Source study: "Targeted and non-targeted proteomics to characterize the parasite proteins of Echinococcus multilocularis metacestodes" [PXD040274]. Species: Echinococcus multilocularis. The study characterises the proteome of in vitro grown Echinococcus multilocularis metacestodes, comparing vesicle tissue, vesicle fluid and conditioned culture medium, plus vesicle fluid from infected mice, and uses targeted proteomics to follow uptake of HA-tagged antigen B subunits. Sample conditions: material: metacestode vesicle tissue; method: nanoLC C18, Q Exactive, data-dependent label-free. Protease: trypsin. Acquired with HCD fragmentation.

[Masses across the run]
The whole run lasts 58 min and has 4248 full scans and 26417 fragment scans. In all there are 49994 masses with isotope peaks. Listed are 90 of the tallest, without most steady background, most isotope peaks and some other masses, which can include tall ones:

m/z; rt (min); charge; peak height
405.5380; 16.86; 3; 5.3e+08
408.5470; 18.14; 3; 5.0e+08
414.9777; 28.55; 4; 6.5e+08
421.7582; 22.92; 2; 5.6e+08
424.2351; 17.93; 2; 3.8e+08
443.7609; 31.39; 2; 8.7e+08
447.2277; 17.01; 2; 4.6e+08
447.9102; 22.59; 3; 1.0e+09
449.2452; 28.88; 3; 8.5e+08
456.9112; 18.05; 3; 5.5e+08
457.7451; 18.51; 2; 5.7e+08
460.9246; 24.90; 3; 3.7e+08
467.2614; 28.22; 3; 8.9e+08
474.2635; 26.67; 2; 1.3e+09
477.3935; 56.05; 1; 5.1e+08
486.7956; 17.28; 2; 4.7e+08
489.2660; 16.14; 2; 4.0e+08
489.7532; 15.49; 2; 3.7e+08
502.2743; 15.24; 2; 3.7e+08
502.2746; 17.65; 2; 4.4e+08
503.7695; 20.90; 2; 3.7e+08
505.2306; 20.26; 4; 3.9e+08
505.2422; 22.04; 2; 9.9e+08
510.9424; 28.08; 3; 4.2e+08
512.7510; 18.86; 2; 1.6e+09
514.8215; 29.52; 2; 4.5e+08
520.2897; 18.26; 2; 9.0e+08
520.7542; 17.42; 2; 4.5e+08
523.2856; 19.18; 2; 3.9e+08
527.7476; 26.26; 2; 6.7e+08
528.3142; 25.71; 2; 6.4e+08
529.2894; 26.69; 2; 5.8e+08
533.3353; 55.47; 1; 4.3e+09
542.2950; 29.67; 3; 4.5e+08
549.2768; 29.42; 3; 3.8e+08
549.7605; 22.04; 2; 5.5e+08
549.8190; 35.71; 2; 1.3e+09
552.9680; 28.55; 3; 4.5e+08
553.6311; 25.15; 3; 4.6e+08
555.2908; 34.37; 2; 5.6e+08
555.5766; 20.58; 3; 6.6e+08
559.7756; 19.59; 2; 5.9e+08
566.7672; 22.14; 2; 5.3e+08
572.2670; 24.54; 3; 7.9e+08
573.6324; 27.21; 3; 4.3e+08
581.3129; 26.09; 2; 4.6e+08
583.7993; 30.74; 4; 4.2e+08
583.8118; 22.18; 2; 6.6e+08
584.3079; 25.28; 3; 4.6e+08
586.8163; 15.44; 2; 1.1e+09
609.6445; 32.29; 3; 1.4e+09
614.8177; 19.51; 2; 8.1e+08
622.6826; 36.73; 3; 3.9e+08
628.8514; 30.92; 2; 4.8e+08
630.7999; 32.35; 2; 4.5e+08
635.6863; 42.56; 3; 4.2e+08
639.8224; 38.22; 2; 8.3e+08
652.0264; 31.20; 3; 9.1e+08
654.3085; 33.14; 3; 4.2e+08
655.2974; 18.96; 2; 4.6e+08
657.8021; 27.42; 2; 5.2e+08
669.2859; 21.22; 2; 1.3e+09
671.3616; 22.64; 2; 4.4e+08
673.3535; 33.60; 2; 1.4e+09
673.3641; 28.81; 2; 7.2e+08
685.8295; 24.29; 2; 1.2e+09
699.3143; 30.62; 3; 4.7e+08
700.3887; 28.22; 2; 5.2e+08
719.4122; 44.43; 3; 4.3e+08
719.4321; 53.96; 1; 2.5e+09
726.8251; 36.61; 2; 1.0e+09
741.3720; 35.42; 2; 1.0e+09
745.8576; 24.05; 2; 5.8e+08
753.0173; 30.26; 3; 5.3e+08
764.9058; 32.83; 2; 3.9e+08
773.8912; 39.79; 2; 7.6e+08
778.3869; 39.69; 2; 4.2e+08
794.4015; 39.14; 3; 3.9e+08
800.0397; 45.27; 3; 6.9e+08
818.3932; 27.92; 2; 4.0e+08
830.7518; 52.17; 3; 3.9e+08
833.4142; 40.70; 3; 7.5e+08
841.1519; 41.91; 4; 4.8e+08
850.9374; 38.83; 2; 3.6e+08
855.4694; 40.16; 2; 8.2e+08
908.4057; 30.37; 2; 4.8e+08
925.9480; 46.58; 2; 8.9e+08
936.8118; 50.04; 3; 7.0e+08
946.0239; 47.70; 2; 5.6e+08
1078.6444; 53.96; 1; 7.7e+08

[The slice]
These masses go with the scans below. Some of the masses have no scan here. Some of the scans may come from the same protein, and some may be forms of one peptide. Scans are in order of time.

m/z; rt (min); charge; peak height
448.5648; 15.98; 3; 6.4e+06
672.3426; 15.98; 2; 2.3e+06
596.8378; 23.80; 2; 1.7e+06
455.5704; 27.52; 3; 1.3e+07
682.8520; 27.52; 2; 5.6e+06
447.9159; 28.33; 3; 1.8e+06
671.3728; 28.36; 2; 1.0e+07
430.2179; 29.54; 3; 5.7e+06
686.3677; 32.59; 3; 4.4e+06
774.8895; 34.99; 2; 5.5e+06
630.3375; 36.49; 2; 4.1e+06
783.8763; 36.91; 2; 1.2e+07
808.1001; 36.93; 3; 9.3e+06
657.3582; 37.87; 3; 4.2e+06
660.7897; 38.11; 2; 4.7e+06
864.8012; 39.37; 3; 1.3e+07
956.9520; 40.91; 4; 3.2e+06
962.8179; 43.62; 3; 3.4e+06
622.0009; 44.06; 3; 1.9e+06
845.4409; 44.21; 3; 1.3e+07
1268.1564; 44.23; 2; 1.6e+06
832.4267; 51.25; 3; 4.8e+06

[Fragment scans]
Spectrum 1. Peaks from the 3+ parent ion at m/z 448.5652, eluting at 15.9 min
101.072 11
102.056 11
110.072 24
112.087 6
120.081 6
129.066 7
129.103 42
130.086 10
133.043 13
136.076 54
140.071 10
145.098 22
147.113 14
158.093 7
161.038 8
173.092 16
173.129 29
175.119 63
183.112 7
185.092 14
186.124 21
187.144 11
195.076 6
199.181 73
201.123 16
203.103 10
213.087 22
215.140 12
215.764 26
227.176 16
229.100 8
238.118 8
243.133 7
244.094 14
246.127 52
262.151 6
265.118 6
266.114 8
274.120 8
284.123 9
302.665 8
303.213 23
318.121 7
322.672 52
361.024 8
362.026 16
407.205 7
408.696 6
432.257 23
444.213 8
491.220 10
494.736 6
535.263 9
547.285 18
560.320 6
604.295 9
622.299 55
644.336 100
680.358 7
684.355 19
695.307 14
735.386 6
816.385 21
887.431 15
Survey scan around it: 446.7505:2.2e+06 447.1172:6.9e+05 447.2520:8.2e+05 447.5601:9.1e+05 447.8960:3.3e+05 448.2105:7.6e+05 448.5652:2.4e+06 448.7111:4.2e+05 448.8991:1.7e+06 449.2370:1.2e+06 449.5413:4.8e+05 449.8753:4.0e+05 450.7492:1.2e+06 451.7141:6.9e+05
Interpreted peaks:
644.336  y5
199.181  a2
175.119  y1
322.672  y5++
303.213  y2
432.257  y3
816.385  y7
547.285  y4
227.176  b2
887.431  y8
244.094  int. AGD
102.056  imm(E)
444.213  y8++
158.093  y1-NH3
112.087  imm(R-NH3)
494.736  y9++
408.696  y7++
Likeliest peptide: IIETAGDPDEKR
Certainty: 99%
Runners-up: n/a
Source protein: Metal transporter cnnm2 (EmuJ_000828400, A0A068Y836)

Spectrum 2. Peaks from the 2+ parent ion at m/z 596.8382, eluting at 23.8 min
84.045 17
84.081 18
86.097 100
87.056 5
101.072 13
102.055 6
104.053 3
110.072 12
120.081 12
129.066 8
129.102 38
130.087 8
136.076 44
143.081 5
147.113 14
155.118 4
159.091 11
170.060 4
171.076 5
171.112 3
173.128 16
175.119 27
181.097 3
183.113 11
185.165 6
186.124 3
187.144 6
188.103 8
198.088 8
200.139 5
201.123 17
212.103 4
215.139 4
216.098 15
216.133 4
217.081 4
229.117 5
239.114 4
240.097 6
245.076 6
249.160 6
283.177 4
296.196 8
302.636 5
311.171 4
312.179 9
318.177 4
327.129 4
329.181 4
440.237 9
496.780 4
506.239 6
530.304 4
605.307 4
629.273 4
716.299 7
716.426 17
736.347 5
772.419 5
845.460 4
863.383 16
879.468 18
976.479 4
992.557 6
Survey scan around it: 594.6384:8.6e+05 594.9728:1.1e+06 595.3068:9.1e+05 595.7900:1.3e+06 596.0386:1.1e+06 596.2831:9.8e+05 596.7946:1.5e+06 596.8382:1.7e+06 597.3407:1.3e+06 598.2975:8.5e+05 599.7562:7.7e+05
Interpreted peaks:
86.097  imm(L/I)
136.076  imm(Y)
175.119  y1
879.468  y7
84.081  imm(K-NH3)
84.045  imm(E-H2O)
201.123  b2
173.128  a2
183.113  b2-H2O
440.237  y7++
296.196  b3-H2O
992.557  y8
102.055  imm(E)
87.056  imm(N)
496.780  y8++
Likeliest peptide: LSLYGNEIKR
Certainty: 90%
Runners-up: n/a
Source protein: Ran GTPase activating protein 1 (EmuJ_000100600, A0A087VY63)
Further peaks fit a co-eluting peptide: QQSIMVGMGNK, 2+, precursor 596.79. Ions: y1 147.113, y3 318.177, y5 506.239, y6 605.307, y7 736.347

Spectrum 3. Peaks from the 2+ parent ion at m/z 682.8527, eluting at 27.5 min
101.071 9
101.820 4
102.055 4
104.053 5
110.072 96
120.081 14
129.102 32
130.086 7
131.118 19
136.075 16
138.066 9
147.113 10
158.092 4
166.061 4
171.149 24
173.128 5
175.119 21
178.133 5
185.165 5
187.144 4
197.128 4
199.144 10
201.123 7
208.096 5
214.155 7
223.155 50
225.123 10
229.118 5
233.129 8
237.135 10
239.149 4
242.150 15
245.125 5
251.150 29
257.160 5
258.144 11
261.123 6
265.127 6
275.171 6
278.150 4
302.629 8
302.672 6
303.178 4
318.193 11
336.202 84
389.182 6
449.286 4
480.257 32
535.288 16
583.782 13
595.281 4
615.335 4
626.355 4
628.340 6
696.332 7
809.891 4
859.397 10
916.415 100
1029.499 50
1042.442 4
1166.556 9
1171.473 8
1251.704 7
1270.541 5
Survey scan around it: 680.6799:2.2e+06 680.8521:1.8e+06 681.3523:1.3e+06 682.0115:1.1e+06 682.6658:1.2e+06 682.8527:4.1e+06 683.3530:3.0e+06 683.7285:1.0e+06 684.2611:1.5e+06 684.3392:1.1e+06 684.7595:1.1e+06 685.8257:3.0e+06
Interpreted peaks:
916.415  y8
110.072  imm(H)
336.202  b3
1029.499  y9
223.155  int. HI-CO
480.257  y4
251.150  int. HI
171.149  a2
175.119  y1
136.075  imm(Y)
120.081  imm(F)
583.782  y10++
318.193  b3-H2O
237.135  int. VH
859.397  y7
199.144  b2
1166.556  y10
696.332  y6
245.125  y2-NH3
595.281  y5
449.286  b4
158.092  y1-NH3
Likeliest peptide: VVHIGYTDFASR
Certainty: 99%
Runners-up: n/a
Source protein: NAD(P) transhydrogenase, mitochondrial (A0A068Y5L2)

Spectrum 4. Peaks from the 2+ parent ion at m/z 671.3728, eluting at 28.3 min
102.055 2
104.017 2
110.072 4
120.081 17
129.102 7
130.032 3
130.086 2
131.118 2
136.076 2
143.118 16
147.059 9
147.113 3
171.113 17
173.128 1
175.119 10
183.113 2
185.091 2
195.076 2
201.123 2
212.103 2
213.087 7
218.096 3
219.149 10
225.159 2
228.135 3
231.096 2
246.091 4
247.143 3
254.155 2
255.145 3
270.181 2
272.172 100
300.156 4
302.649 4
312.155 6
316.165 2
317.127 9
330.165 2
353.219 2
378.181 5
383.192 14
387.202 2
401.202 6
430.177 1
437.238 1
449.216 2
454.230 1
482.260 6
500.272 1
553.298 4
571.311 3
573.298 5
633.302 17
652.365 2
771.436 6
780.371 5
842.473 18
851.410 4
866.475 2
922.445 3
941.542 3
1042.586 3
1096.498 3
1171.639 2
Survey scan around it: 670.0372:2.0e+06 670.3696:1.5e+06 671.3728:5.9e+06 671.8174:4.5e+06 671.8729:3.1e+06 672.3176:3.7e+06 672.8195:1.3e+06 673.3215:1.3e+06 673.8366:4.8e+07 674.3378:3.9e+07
Interpreted peaks:
272.172  y2
842.473  y8
171.113  b2
143.118  a2
383.192  b4-H2O
175.119  y1
213.087  int. DP
771.436  y7
312.155  int. VDP
482.260  b5-H2O
401.202  b4
573.298  y5
300.156  b3
553.298  b6-H2O
255.145  y2-NH3
941.542  y9
1042.586  y10
571.311  b6
201.123  int. TV
330.165  int. VET
1171.639  y11
185.091  int. DP-CO
652.365  b7-H2O
231.096  int. ET
102.055  imm(E)
387.202  y3
270.181  int. VAV
183.113  int. TV-H2O
500.272  b5
173.128  int. TV-CO
Likeliest peptide: AVETVAVVSVDPR
Certainty: 99%
Runners-up: n/a
Source protein: NAD(P) transhydrogenase, mitochondrial (A0A068Y5L2)

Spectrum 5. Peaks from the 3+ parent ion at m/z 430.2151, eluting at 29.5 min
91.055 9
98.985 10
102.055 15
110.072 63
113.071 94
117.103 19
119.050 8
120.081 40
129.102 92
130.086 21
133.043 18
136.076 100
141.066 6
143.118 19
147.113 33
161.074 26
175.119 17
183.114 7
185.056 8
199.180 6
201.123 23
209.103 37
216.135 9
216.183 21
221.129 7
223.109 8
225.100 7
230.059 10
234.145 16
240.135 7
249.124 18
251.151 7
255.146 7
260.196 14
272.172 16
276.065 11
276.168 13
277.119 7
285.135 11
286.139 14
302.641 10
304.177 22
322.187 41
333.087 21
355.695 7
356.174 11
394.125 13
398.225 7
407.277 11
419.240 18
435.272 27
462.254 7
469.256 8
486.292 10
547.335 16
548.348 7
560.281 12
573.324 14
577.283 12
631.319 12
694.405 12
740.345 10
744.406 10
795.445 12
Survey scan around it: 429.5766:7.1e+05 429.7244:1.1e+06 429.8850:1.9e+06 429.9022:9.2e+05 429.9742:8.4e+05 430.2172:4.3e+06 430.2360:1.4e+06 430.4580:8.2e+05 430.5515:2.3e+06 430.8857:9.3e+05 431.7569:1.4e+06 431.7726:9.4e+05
Interpreted peaks:
110.072  imm(H)
120.081  imm(F)
133.043  imm(C(cam))
102.055  imm(E)
560.281  y4
631.319  y5
744.406  y6
Likeliest peptide: VC[Carbamidomethyl]DGLLAHFKE
Certainty: 45%
Runners-up: M[Oxidation]RSQSKSSFSK - 5%; anything else - 50%
Source protein: NAD(P) transhydrogenase, mitochondrial (A0A068Y5L2), if the peptide is right
Further peaks fit a co-eluting peptide: HALIIYDDLSK, 3+, precursor 429.90. Ions: y1 147.113, b2 209.103, y2 234.145, b3 322.187, b4 435.272, y4 462.254, y5 577.283, y6 740.345

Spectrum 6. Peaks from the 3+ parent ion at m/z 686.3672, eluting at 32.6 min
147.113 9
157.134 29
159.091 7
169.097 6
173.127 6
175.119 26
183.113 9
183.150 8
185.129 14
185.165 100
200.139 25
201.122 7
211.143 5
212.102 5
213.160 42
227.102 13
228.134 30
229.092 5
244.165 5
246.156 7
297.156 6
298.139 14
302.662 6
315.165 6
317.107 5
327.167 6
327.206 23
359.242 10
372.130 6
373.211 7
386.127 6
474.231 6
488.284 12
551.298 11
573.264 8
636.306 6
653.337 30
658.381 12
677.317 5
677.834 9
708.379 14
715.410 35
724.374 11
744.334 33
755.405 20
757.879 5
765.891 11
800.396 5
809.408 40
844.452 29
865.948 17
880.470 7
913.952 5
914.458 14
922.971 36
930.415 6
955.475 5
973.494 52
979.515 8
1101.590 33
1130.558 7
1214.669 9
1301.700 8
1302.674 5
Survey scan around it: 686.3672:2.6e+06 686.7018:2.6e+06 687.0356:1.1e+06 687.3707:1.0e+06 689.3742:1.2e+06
Interpreted peaks:
185.165  a2
973.494  y9
213.160  b2
809.408  y15++
922.971  y17++
715.410  y7
1101.590  y10
228.134  int. LN
844.452  y8
157.134  int. IA-CO
175.119  y1
200.139  int. LN-CO
327.206  b3
865.948  y16++
708.379  y13++
185.129  int. IA
914.458  y17-NH3++
488.284  y4
551.298  y10++
765.891  y14++
359.242  y3
183.113  int. LS-H2O
1214.669  y11
979.515  y18++
1301.700  y12
246.156  y2
201.122  int. LS
315.165  int. NLS
297.156  int. NLS-H2O
173.127  int. LS-CO
800.396  y15-H2O++
317.107  int. SDN
Likeliest peptide: VLNLSDNSLKEEGGIEIAR
Certainty: 99%
Runners-up: n/a
Source protein: Ran GTPase activating protein 1 (EmuJ_000100600, A0A087VY63)

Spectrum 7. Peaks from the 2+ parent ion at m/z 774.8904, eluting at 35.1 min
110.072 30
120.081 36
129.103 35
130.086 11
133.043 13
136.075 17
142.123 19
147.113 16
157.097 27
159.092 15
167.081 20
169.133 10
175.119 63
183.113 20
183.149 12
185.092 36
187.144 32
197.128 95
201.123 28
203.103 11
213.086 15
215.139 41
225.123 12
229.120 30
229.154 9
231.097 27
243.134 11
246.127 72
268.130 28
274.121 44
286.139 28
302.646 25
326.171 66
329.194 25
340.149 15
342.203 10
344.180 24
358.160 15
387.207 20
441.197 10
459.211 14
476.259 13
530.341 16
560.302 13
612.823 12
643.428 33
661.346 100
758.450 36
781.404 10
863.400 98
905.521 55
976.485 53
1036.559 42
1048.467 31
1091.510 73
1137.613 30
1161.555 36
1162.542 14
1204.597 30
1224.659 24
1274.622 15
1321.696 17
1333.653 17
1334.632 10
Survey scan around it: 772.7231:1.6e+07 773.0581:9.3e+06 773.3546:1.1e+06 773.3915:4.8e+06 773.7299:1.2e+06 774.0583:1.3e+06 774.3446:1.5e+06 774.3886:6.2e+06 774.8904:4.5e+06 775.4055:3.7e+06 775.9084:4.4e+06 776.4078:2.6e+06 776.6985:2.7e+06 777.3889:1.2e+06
Interpreted peaks:
661.346  y6
863.400  y8
197.128  b2-H2O
1091.510  y10
326.171  b3-H2O
175.119  y1
976.485  y9
215.139  b2
120.081  imm(F)
187.144  a2
1204.597  y11
229.120  int. LD
201.123  int. LS
231.097  int. TE
329.194  y3
344.180  b3
183.113  int. LS-H2O
213.086  int. TE-H2O
358.160  int. ELD
340.149  int. ELD-H2O
459.211  int. TELD
476.259  y4
225.123  int. EL-H2O
203.103  int. TE-CO
243.134  int. EL
342.203  int. LDL
Likeliest peptide: LTELDLSDNAFGPR with an M+1 precursor
Certainty: 99%
Runners-up: n/a
Source protein: Ran GTPase activating protein 1 (EmuJ_000100600, A0A087VY63)

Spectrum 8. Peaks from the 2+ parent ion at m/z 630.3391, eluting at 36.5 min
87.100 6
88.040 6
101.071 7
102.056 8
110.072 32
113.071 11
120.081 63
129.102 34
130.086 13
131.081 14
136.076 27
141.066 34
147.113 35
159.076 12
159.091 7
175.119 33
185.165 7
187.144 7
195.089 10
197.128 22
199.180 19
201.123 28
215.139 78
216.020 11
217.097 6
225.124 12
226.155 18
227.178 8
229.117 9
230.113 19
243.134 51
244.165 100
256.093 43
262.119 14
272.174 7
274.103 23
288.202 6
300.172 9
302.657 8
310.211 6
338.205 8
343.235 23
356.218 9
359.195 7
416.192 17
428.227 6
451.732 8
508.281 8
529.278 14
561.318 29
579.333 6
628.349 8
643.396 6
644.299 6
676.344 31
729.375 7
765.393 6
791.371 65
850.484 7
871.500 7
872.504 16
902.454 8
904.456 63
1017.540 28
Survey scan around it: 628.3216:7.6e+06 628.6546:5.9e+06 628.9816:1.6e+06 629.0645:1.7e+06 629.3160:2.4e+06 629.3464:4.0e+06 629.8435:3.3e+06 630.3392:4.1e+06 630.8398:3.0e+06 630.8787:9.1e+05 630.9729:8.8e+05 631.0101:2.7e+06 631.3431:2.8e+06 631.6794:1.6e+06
Interpreted peaks:
215.139  a2
791.371  y6
904.456  y7
243.134  b2
175.119  y1
676.344  y5
561.318  y4
1017.540  y8
225.124  b2-H2O
356.218  b3
102.056  a1
338.205  b3-H2O
288.202  y2
88.040  imm(D)
Likeliest peptide: ELILDDC[Carbamidomethyl]LIR
Certainty: 99%
Runners-up: n/a
Source protein: Ran GTPase activating protein 1 (EmuJ_000100600, A0A087VY63)

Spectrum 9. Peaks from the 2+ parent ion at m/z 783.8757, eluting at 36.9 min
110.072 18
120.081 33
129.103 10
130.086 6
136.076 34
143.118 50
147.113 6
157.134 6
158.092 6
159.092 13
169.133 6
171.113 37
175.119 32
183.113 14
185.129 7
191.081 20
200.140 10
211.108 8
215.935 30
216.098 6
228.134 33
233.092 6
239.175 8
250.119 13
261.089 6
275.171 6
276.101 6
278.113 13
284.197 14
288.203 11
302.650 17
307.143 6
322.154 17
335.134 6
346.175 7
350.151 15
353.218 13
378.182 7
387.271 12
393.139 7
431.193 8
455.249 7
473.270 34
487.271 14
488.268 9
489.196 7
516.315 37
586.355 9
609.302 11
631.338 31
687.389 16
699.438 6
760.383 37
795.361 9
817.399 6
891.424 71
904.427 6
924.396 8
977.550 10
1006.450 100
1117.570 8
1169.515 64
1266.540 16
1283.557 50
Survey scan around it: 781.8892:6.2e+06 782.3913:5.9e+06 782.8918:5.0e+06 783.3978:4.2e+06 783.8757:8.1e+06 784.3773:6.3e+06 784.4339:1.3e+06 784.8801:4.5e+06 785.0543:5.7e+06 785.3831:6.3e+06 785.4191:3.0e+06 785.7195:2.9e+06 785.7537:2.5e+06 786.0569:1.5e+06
Interpreted peaks:
1006.450  y8
891.424  y7
1169.515  y9
143.118  a2
1283.557  y10
760.383  y6
171.113  b2
516.315  y4
136.076  imm(Y)
228.134  int. LN
175.119  y1
631.338  y5
1266.540  y10-NH3
284.197  b3
250.119  int. NY-CO
278.113  int. NY
387.271  y3
288.203  y2
200.140  int. LN-CO
393.139  int. NYD
158.092  y1-NH3
261.089  int. ME
Likeliest peptide: GLLNYDMEDEVIR
Certainty: 99%
Runners-up: n/a
Source protein: NAD(P) transhydrogenase, mitochondrial (A0A068Y5L2)

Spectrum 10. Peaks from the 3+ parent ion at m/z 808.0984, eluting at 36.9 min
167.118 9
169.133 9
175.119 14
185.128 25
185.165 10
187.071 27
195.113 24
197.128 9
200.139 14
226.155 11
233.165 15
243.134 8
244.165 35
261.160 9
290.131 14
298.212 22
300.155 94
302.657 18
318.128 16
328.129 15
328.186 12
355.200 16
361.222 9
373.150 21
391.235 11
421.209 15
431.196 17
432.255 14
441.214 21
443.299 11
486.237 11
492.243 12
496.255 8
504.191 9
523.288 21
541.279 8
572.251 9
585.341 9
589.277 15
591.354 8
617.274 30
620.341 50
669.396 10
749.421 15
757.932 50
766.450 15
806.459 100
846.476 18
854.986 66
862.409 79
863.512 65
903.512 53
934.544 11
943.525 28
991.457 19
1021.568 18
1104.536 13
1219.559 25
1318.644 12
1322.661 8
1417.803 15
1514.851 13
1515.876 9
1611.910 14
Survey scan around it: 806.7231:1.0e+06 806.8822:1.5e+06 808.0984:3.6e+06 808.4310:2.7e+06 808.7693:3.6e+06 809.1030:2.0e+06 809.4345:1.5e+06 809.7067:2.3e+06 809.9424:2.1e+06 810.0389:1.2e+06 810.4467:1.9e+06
Interpreted peaks:
806.459  y16++
300.155  b3
854.986  y17++
903.512  y18++
620.341  int. PPPEAK
757.932  y15++
244.165  y2
617.274  b5
187.071  b2
195.113  int. PP
523.288  int. PPEAK
846.476  y8-NH3
1021.568  y10
431.196  b4
355.200  int. VSAP
318.128  int. MW
766.450  y7
749.421  y7-NH3
421.209  int. PPPE
589.277  a5
1417.803  y14
432.255  y8++
290.131  int. MW-CO
1611.910  y16
200.139  int. AK
1514.851  y15
492.243  int. PPPEA
391.235  int. PPPV
443.299  y4
934.544  y9
226.155  y2-H2O
669.396  y6
169.133  int. PV-CO
167.118  int. PP-CO
197.128  int. PV
585.341  int. PPPPPV
243.134  int. EL
591.354  int. PPPVTV
Likeliest peptide: GELMWPPPPPVTVSAPPPEAKPK
Certainty: 99%
Runners-up: n/a
Source protein: NAD(P) transhydrogenase, mitochondrial (A0A068Y5L2)
Further peaks fit a co-eluting peptide: AILVDLEPGTMDSVR, 2+, precursor 808.42. Ions: y1 175.119, b2 185.128, b3 298.212, y3 361.222, y8 862.409, y9 991.457, y10 1104.536, y11 1219.559

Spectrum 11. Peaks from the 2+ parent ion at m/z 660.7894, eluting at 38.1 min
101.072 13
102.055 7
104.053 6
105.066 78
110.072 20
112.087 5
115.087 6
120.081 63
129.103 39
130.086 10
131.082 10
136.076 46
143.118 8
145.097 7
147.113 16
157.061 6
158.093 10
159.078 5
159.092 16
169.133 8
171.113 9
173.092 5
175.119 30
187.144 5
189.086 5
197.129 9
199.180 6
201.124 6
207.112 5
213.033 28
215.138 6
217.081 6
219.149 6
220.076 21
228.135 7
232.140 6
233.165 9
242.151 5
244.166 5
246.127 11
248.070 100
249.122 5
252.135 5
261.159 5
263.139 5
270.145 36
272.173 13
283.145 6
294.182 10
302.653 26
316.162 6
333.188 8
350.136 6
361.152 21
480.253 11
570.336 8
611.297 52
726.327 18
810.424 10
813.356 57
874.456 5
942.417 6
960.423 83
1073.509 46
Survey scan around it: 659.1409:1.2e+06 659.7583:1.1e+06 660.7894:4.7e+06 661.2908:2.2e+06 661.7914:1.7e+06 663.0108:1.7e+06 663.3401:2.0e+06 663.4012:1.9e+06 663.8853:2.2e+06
Interpreted peaks:
248.070  b2
960.423  y8
120.081  imm(F)
813.356  y7
611.297  y5
1073.509  y9
175.119  y1
361.152  b3
220.076  a2
726.327  y6
480.253  y4
131.082  int. TG-CO
158.093  y1-NH3
233.165  int. LF-CO
333.188  y3
316.162  y3-NH3
232.140  y2
104.053  imm(M)
942.417  y8-H2O
350.136  int. FSD
112.087  imm(R-NH3)
249.122  int. FT
261.159  int. LF
159.078  int. TG
Likeliest peptide: SC[Carbamidomethyl]LFSDMFTGR
Certainty: 99%
Runners-up: n/a
Source protein: Ran GTPase activating protein 1 (EmuJ_000100600, A0A087VY63)

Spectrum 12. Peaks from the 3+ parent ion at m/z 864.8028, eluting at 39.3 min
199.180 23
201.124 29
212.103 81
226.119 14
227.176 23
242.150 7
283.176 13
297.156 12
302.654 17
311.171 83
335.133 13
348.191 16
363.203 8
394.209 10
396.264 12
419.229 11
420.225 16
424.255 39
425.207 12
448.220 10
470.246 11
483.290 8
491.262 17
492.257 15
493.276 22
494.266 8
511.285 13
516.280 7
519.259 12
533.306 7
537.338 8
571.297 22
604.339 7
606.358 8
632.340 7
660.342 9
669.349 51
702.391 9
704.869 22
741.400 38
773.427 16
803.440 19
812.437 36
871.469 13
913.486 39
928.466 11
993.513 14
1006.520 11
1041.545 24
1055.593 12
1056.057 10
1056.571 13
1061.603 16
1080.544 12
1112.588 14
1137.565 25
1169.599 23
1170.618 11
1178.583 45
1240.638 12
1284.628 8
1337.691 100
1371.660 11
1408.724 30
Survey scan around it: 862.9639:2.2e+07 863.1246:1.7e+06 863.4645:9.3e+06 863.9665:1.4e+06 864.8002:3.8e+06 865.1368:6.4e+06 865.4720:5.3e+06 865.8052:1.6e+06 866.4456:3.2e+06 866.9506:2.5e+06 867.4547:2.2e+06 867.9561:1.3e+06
Interpreted peaks:
1337.691  y14
311.171  int. PNV
212.103  int. PN
669.349  y14++
424.255  int. LPNV
913.486  y9
741.400  y7
812.437  y8
1408.724  y15
201.124  b2
1041.545  y10
199.180  int. IL-CO
227.176  int. IL
1169.599  y12
704.869  y15++
571.297  y5
493.276  b5-H2O
226.119  int. PAG
1112.588  y11
511.285  b5
335.133  int. GGYG
297.156  int. APAG
1240.638  y13
470.246  y4
928.466  y20++
394.209  b4-H2O
660.342  y14-H2O++
606.358  b6-H2O
537.338  int. PNVIL
494.266  b5-NH3
483.290  a5
242.150  int. GIA
Likeliest peptide: SLPNVILGGYGIAPAGAQTAGLTGTHR
Certainty: 99%
Runners-up: n/a
Source protein: NAD(P) transhydrogenase, mitochondrial (A0A068Y5L2)

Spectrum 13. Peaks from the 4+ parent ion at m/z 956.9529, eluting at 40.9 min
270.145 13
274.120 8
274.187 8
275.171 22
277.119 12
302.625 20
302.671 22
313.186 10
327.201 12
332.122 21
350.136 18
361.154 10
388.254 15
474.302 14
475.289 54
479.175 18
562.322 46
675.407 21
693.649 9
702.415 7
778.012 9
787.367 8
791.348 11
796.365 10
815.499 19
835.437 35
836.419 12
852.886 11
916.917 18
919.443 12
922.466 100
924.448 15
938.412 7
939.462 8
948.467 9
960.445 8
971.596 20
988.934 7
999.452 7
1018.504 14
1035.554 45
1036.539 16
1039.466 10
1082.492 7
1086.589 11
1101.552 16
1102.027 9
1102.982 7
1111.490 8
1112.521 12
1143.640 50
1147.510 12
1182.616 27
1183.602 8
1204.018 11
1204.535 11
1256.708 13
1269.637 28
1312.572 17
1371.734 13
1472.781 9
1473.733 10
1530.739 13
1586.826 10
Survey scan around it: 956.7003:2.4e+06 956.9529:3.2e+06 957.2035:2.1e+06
Interpreted peaks:
922.466  y8
475.289  y4
562.322  y5
1035.554  y9
835.437  y7
1269.637  y11
1182.616  y10
275.171  y2
332.122  b3-H2O
675.407  y6
350.136  b3
479.175  b4
916.917  b17++
1312.572  b27-NH3++
388.254  y3
1018.504  y9-NH3
1530.739  y14
919.443  b8
277.119  int. FE
791.348  b7
852.886  b16++
1204.018  b25++
1039.466  b20++
361.154  int. LSC[Carbamidomethyl]
313.186  int. KPS
1473.733  y13
960.445  b18++
787.367  b15-NH3++
1111.490  b22++
274.120  int. C[Carbamidomethyl]L
1102.982  b22-NH3++
988.934  b19++
Likeliest peptide: DSFEKPSKPSGDESVNQSGTSGAGGFSFLSC[Carbamidomethyl]LSSLQK with an M+2 precursor
Certainty: 99%
Runners-up: n/a
Source protein: Ran GTPase activating protein 1 (EmuJ_000100600, A0A087VY63)

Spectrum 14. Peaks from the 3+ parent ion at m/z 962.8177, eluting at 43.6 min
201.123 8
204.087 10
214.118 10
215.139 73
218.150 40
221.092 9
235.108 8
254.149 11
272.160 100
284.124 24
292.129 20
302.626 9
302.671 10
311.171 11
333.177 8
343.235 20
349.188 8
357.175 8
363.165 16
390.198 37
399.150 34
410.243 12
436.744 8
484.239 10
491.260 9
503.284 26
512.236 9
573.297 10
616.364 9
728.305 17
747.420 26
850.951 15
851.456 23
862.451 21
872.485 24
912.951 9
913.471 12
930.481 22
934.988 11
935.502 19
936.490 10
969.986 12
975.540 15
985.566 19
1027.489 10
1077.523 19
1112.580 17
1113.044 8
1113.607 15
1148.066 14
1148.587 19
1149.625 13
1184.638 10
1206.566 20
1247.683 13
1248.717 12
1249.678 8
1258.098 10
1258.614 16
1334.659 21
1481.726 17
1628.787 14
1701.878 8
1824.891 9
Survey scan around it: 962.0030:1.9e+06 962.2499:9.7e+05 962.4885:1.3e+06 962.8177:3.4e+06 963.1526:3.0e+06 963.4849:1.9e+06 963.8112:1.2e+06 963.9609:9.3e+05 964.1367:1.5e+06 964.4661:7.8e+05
Interpreted peaks:
272.160  b3
215.139  b2
218.150  y2
390.198  y4
503.284  y5
1334.659  y12
292.129  int. GYA
1206.566  y11
1077.523  y10
1481.726  y13
363.165  int. GYAA
1628.787  y14
1148.066  y21++
969.986  y17++
410.243  b5-H2O
311.171  int. NPV
254.149  b3-H2O
214.118  int. GVG
573.297  b6-H2O
1027.489  y18++
1258.098  y23++
616.364  y6
221.092  int. GY
1824.891  y16
912.951  y16++
333.177  y3
357.175  int. AAVD
201.123  y2-NH3
235.108  int. YA
Likeliest peptide: TLGVGYAAVDNPVFFKENTDMLLGDAK with an M+1 precursor
Certainty: 99%
Runners-up: n/a
Source protein: NAD(P) transhydrogenase, mitochondrial (A0A068Y5L2)

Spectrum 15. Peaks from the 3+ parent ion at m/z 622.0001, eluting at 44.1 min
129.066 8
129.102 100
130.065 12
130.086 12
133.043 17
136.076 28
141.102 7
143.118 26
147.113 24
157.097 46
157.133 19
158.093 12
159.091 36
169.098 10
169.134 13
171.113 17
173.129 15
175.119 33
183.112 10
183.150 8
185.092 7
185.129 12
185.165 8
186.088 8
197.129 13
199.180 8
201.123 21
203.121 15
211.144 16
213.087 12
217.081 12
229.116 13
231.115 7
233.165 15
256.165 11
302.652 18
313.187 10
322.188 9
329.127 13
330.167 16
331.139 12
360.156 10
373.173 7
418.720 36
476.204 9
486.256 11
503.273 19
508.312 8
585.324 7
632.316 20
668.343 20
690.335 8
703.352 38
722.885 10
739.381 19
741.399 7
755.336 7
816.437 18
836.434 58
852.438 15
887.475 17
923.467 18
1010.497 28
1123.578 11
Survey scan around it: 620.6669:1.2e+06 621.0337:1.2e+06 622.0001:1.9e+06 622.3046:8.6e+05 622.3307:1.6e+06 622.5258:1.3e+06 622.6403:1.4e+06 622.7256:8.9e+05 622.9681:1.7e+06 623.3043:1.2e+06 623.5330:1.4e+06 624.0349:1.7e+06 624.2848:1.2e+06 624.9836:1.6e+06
Interpreted peaks:
129.102  a2
836.434  y7
157.097  b2
418.720  y7++
1010.497  y9
147.113  y1
668.343  y5
739.381  y6
923.467  y8
133.043  imm(C(cam))
330.167  int. TDL
329.127  int. PAC[Carbamidomethyl]
130.086  y1-NH3
1123.578  y10
256.165  b3
313.187  b4
508.312  y4
373.173  int. GVTD
Likeliest peptide: GVVGVTDLLSSPAC[Carbamidomethyl]FTLK
Certainty: 99%
Runners-up: n/a
Source protein: Ran GTPase activating protein 1 (EmuJ_000100600, A0A087VY63)

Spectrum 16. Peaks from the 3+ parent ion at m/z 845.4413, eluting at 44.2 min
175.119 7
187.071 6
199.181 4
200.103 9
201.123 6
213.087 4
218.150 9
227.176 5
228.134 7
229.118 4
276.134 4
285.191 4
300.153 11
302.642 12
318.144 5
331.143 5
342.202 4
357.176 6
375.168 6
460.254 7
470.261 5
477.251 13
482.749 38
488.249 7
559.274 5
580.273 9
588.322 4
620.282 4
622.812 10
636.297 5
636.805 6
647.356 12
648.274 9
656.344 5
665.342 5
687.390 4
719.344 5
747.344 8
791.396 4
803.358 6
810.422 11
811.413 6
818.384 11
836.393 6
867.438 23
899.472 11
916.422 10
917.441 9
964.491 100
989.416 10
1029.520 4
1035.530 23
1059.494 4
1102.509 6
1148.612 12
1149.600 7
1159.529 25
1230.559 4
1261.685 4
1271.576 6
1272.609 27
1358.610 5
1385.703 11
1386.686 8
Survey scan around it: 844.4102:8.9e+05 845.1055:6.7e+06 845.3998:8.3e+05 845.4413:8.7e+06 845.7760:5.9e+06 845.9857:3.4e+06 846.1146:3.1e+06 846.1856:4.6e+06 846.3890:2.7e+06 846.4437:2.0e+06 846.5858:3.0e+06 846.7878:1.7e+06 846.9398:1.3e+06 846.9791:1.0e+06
Interpreted peaks:
964.491  y9
482.749  y9++
1272.609  b12
1159.529  b11
867.438  y8
1035.530  y10
477.251  y4
647.356  y6
1148.612  y11
810.422  y7
300.153  int. GEL
1385.703  b13
218.150  y2
580.273  b11++
228.134  b3
488.249  int. PGYGL
375.168  int. PGYG
636.805  b12++
357.176  b4
201.123  y2-NH3
187.071  int. GE
331.143  int. GLC[Carbamidomethyl]
318.144  int. PGY
470.261  b5
227.176  int. II
199.181  int. II-CO
342.202  int. DII
1261.685  y12
229.118  int. DI
Likeliest peptide: AVGELMEDAKDIIIAPGYGLC[Carbamidomethyl]VAK with an M+1 precursor
Certainty: 99%
Runners-up: n/a
Source protein: NAD(P) transhydrogenase, mitochondrial (A0A068Y5L2)

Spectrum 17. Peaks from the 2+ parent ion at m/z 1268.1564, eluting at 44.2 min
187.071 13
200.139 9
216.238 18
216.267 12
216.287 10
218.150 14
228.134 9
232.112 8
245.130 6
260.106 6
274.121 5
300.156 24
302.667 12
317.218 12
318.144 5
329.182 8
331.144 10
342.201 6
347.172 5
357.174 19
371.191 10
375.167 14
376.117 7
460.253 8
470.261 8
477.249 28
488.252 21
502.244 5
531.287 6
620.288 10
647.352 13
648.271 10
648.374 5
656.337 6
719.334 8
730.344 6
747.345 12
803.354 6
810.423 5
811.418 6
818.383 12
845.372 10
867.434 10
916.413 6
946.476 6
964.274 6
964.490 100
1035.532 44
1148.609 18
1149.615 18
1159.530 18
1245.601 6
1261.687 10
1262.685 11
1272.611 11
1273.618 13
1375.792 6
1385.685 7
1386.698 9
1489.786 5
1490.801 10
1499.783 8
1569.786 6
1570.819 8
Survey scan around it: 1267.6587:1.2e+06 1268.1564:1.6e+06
Interpreted peaks:
964.490  y9
1035.532  y10
477.249  y4
300.156  int. GEL
488.252  int. PGYGL
357.174  b4
1159.530  b11
1149.615  y11 isotope
1148.609  y11
375.167  int. PGYG
218.150  y2
187.071  int. GE
1273.618  b12 isotope
647.352  y6
317.218  y3
1272.611  b12
1262.685  y12 isotope
1490.801  y14 isotope
867.434  y8
331.144  int. GLC[Carbamidomethyl]
845.372  b8
1261.687  y12
228.134  b3
200.139  a3
1386.698  b13 isotope
470.261  b5
329.182  a4
232.112  int. C[Carbamidomethyl]V-CO
376.117  int. MED
1385.685  b13
260.106  int. C[Carbamidomethyl]V
916.413  b9
245.130  int. LM
342.201  int. DII
730.344  b7
1489.786  y14
274.121  int. LC[Carbamidomethyl]
810.423  y7
318.144  int. PGY
Likeliest peptide: AVGELMEDAKDIIIAPGYGLC[Carbamidomethyl]VAK with an M+2 precursor
Certainty: 99%
Runners-up: n/a
Source protein: NAD(P) transhydrogenase, mitochondrial (A0A068Y5L2)

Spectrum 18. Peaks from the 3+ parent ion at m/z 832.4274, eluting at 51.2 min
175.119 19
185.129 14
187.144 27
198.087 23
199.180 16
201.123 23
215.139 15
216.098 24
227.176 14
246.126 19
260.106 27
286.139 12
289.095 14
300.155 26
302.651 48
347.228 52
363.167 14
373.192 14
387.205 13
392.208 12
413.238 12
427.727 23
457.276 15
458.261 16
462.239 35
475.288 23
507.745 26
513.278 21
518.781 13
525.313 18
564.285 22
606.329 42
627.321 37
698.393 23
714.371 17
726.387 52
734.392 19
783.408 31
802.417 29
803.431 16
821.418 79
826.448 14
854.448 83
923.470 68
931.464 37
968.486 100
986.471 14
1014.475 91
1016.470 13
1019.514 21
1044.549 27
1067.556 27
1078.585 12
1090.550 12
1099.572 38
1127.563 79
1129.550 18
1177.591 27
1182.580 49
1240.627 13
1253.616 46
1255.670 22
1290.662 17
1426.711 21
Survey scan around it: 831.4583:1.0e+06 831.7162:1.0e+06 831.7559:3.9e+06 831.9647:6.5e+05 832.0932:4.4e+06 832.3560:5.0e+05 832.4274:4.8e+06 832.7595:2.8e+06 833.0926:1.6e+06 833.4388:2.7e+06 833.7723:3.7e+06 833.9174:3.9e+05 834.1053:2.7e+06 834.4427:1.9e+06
Interpreted peaks:
968.486  y8
1014.475  b9
854.448  b8
1127.563  b10
821.418  y7
726.387  b6
347.228  y3
1182.580  y10
1253.616  y11
606.329  y5
1099.572  a10
627.321  b5
783.408  b7
1067.556  y9
260.106  int. QM
300.155  int. LAD
507.745  b9++
216.098  int. SQ
475.288  y4
198.087  int. SQ-H2O
427.727  b8++
698.393  a6
201.123  int. SL
564.285  b10++
513.278  b4
1426.711  b13
734.392  y6
199.180  int. LL-CO
458.261  y4-NH3
457.276  y4-H2O
826.448  a8
363.167  int. FSQ
185.129  int. LA
289.095  int. GAC[Carbamidomethyl]
227.176  int. LL
387.205  int. C[Carbamidomethyl]LL
392.208  b7++
413.238  int. LLAD
286.139  int. ADV
Likeliest peptide: NRLENVGAC[Carbamidomethyl]LLADVFSQMQSLK with an M+2 precursor
Certainty: 99%
Runners-up: n/a
Source protein: Ran GTPase activating protein 1 (EmuJ_000100600, A0A087VY63)

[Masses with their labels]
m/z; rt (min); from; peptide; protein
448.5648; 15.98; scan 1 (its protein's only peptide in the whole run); IIETAGDPDEKR; Metal transporter cnnm2 (A0A068Y836) (rests on one peptide)
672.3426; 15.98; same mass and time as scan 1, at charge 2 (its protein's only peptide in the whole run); IIETAGDPDEKR; Metal transporter cnnm2 (A0A068Y836) (rests on one peptide)
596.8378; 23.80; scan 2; LSLYGNEIKR; Ran GTPase activating protein 1 (A0A087VY63)
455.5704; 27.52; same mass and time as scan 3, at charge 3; VVHIGYTDFASR; NAD(P) transhydrogenase, mitochondrial (A0A068Y5L2)
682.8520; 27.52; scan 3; VVHIGYTDFASR; NAD(P) transhydrogenase, mitochondrial (A0A068Y5L2)
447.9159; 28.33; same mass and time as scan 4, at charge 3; AVETVAVVSVDPR; NAD(P) transhydrogenase, mitochondrial (A0A068Y5L2)
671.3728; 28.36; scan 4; AVETVAVVSVDPR; NAD(P) transhydrogenase, mitochondrial (A0A068Y5L2)
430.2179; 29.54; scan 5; VC[Carbamidomethyl]DGLLAHFKE (only a guess); NAD(P) transhydrogenase, mitochondrial (A0A068Y5L2), if the peptide is right
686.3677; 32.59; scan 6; VLNLSDNSLKEEGGIEIAR; Ran GTPase activating protein 1 (A0A087VY63)
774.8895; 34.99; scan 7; LTELDLSDNAFGPR with an M+1 precursor; Ran GTPase activating protein 1 (A0A087VY63)
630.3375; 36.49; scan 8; ELILDDC[Carbamidomethyl]LIR; Ran GTPase activating protein 1 (A0A087VY63)
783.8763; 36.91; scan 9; GLLNYDMEDEVIR; NAD(P) transhydrogenase, mitochondrial (A0A068Y5L2)
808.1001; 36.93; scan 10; GELMWPPPPPVTVSAPPPEAKPK; NAD(P) transhydrogenase, mitochondrial (A0A068Y5L2)
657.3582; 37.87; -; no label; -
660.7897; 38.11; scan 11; SC[Carbamidomethyl]LFSDMFTGR; Ran GTPase activating protein 1 (A0A087VY63)
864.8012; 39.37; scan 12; SLPNVILGGYGIAPAGAQTAGLTGTHR; NAD(P) transhydrogenase, mitochondrial (A0A068Y5L2)
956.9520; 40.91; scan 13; DSFEKPSKPSGDESVNQSGTSGAGGFSFLSC[Carbamidomethyl]LSSLQK with an M+2 precursor; Ran GTPase activating protein 1 (A0A087VY63)
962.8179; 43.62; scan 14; TLGVGYAAVDNPVFFKENTDMLLGDAK with an M+1 precursor; NAD(P) transhydrogenase, mitochondrial (A0A068Y5L2)
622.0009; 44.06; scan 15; GVVGVTDLLSSPAC[Carbamidomethyl]FTLK; Ran GTPase activating protein 1 (A0A087VY63)
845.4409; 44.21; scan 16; AVGELMEDAKDIIIAPGYGLC[Carbamidomethyl]VAK with an M+1 precursor; NAD(P) transhydrogenase, mitochondrial (A0A068Y5L2)
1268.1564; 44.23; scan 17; AVGELMEDAKDIIIAPGYGLC[Carbamidomethyl]VAK with an M+2 precursor; NAD(P) transhydrogenase, mitochondrial (A0A068Y5L2)
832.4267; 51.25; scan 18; NRLENVGAC[Carbamidomethyl]LLADVFSQMQSLK with an M+2 precursor; Ran GTPase activating protein 1 (A0A087VY63)

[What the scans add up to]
- Scans 2, 6, 7, 8, 11, 13, 15 and 18: 8 peptides of Ran GTPase activating protein 1 (EmuJ_000100600, A0A087VY63). These scans cover residues 69-79, 102-133, 176-197, 229-247, 257-266, 289-298 and 426-462 of its 722 residues.
- Scans 3, 4, 9, 10, 12, 14, 16 and 17: 7 peptides of NAD(P) transhydrogenase, mitochondrial (A0A068Y5L2). These scans cover residues 356-367, 396-408, 416-451, 880-906, 912-935 and 1040-1066 of its 1078 residues. Scan 5 may belong here too.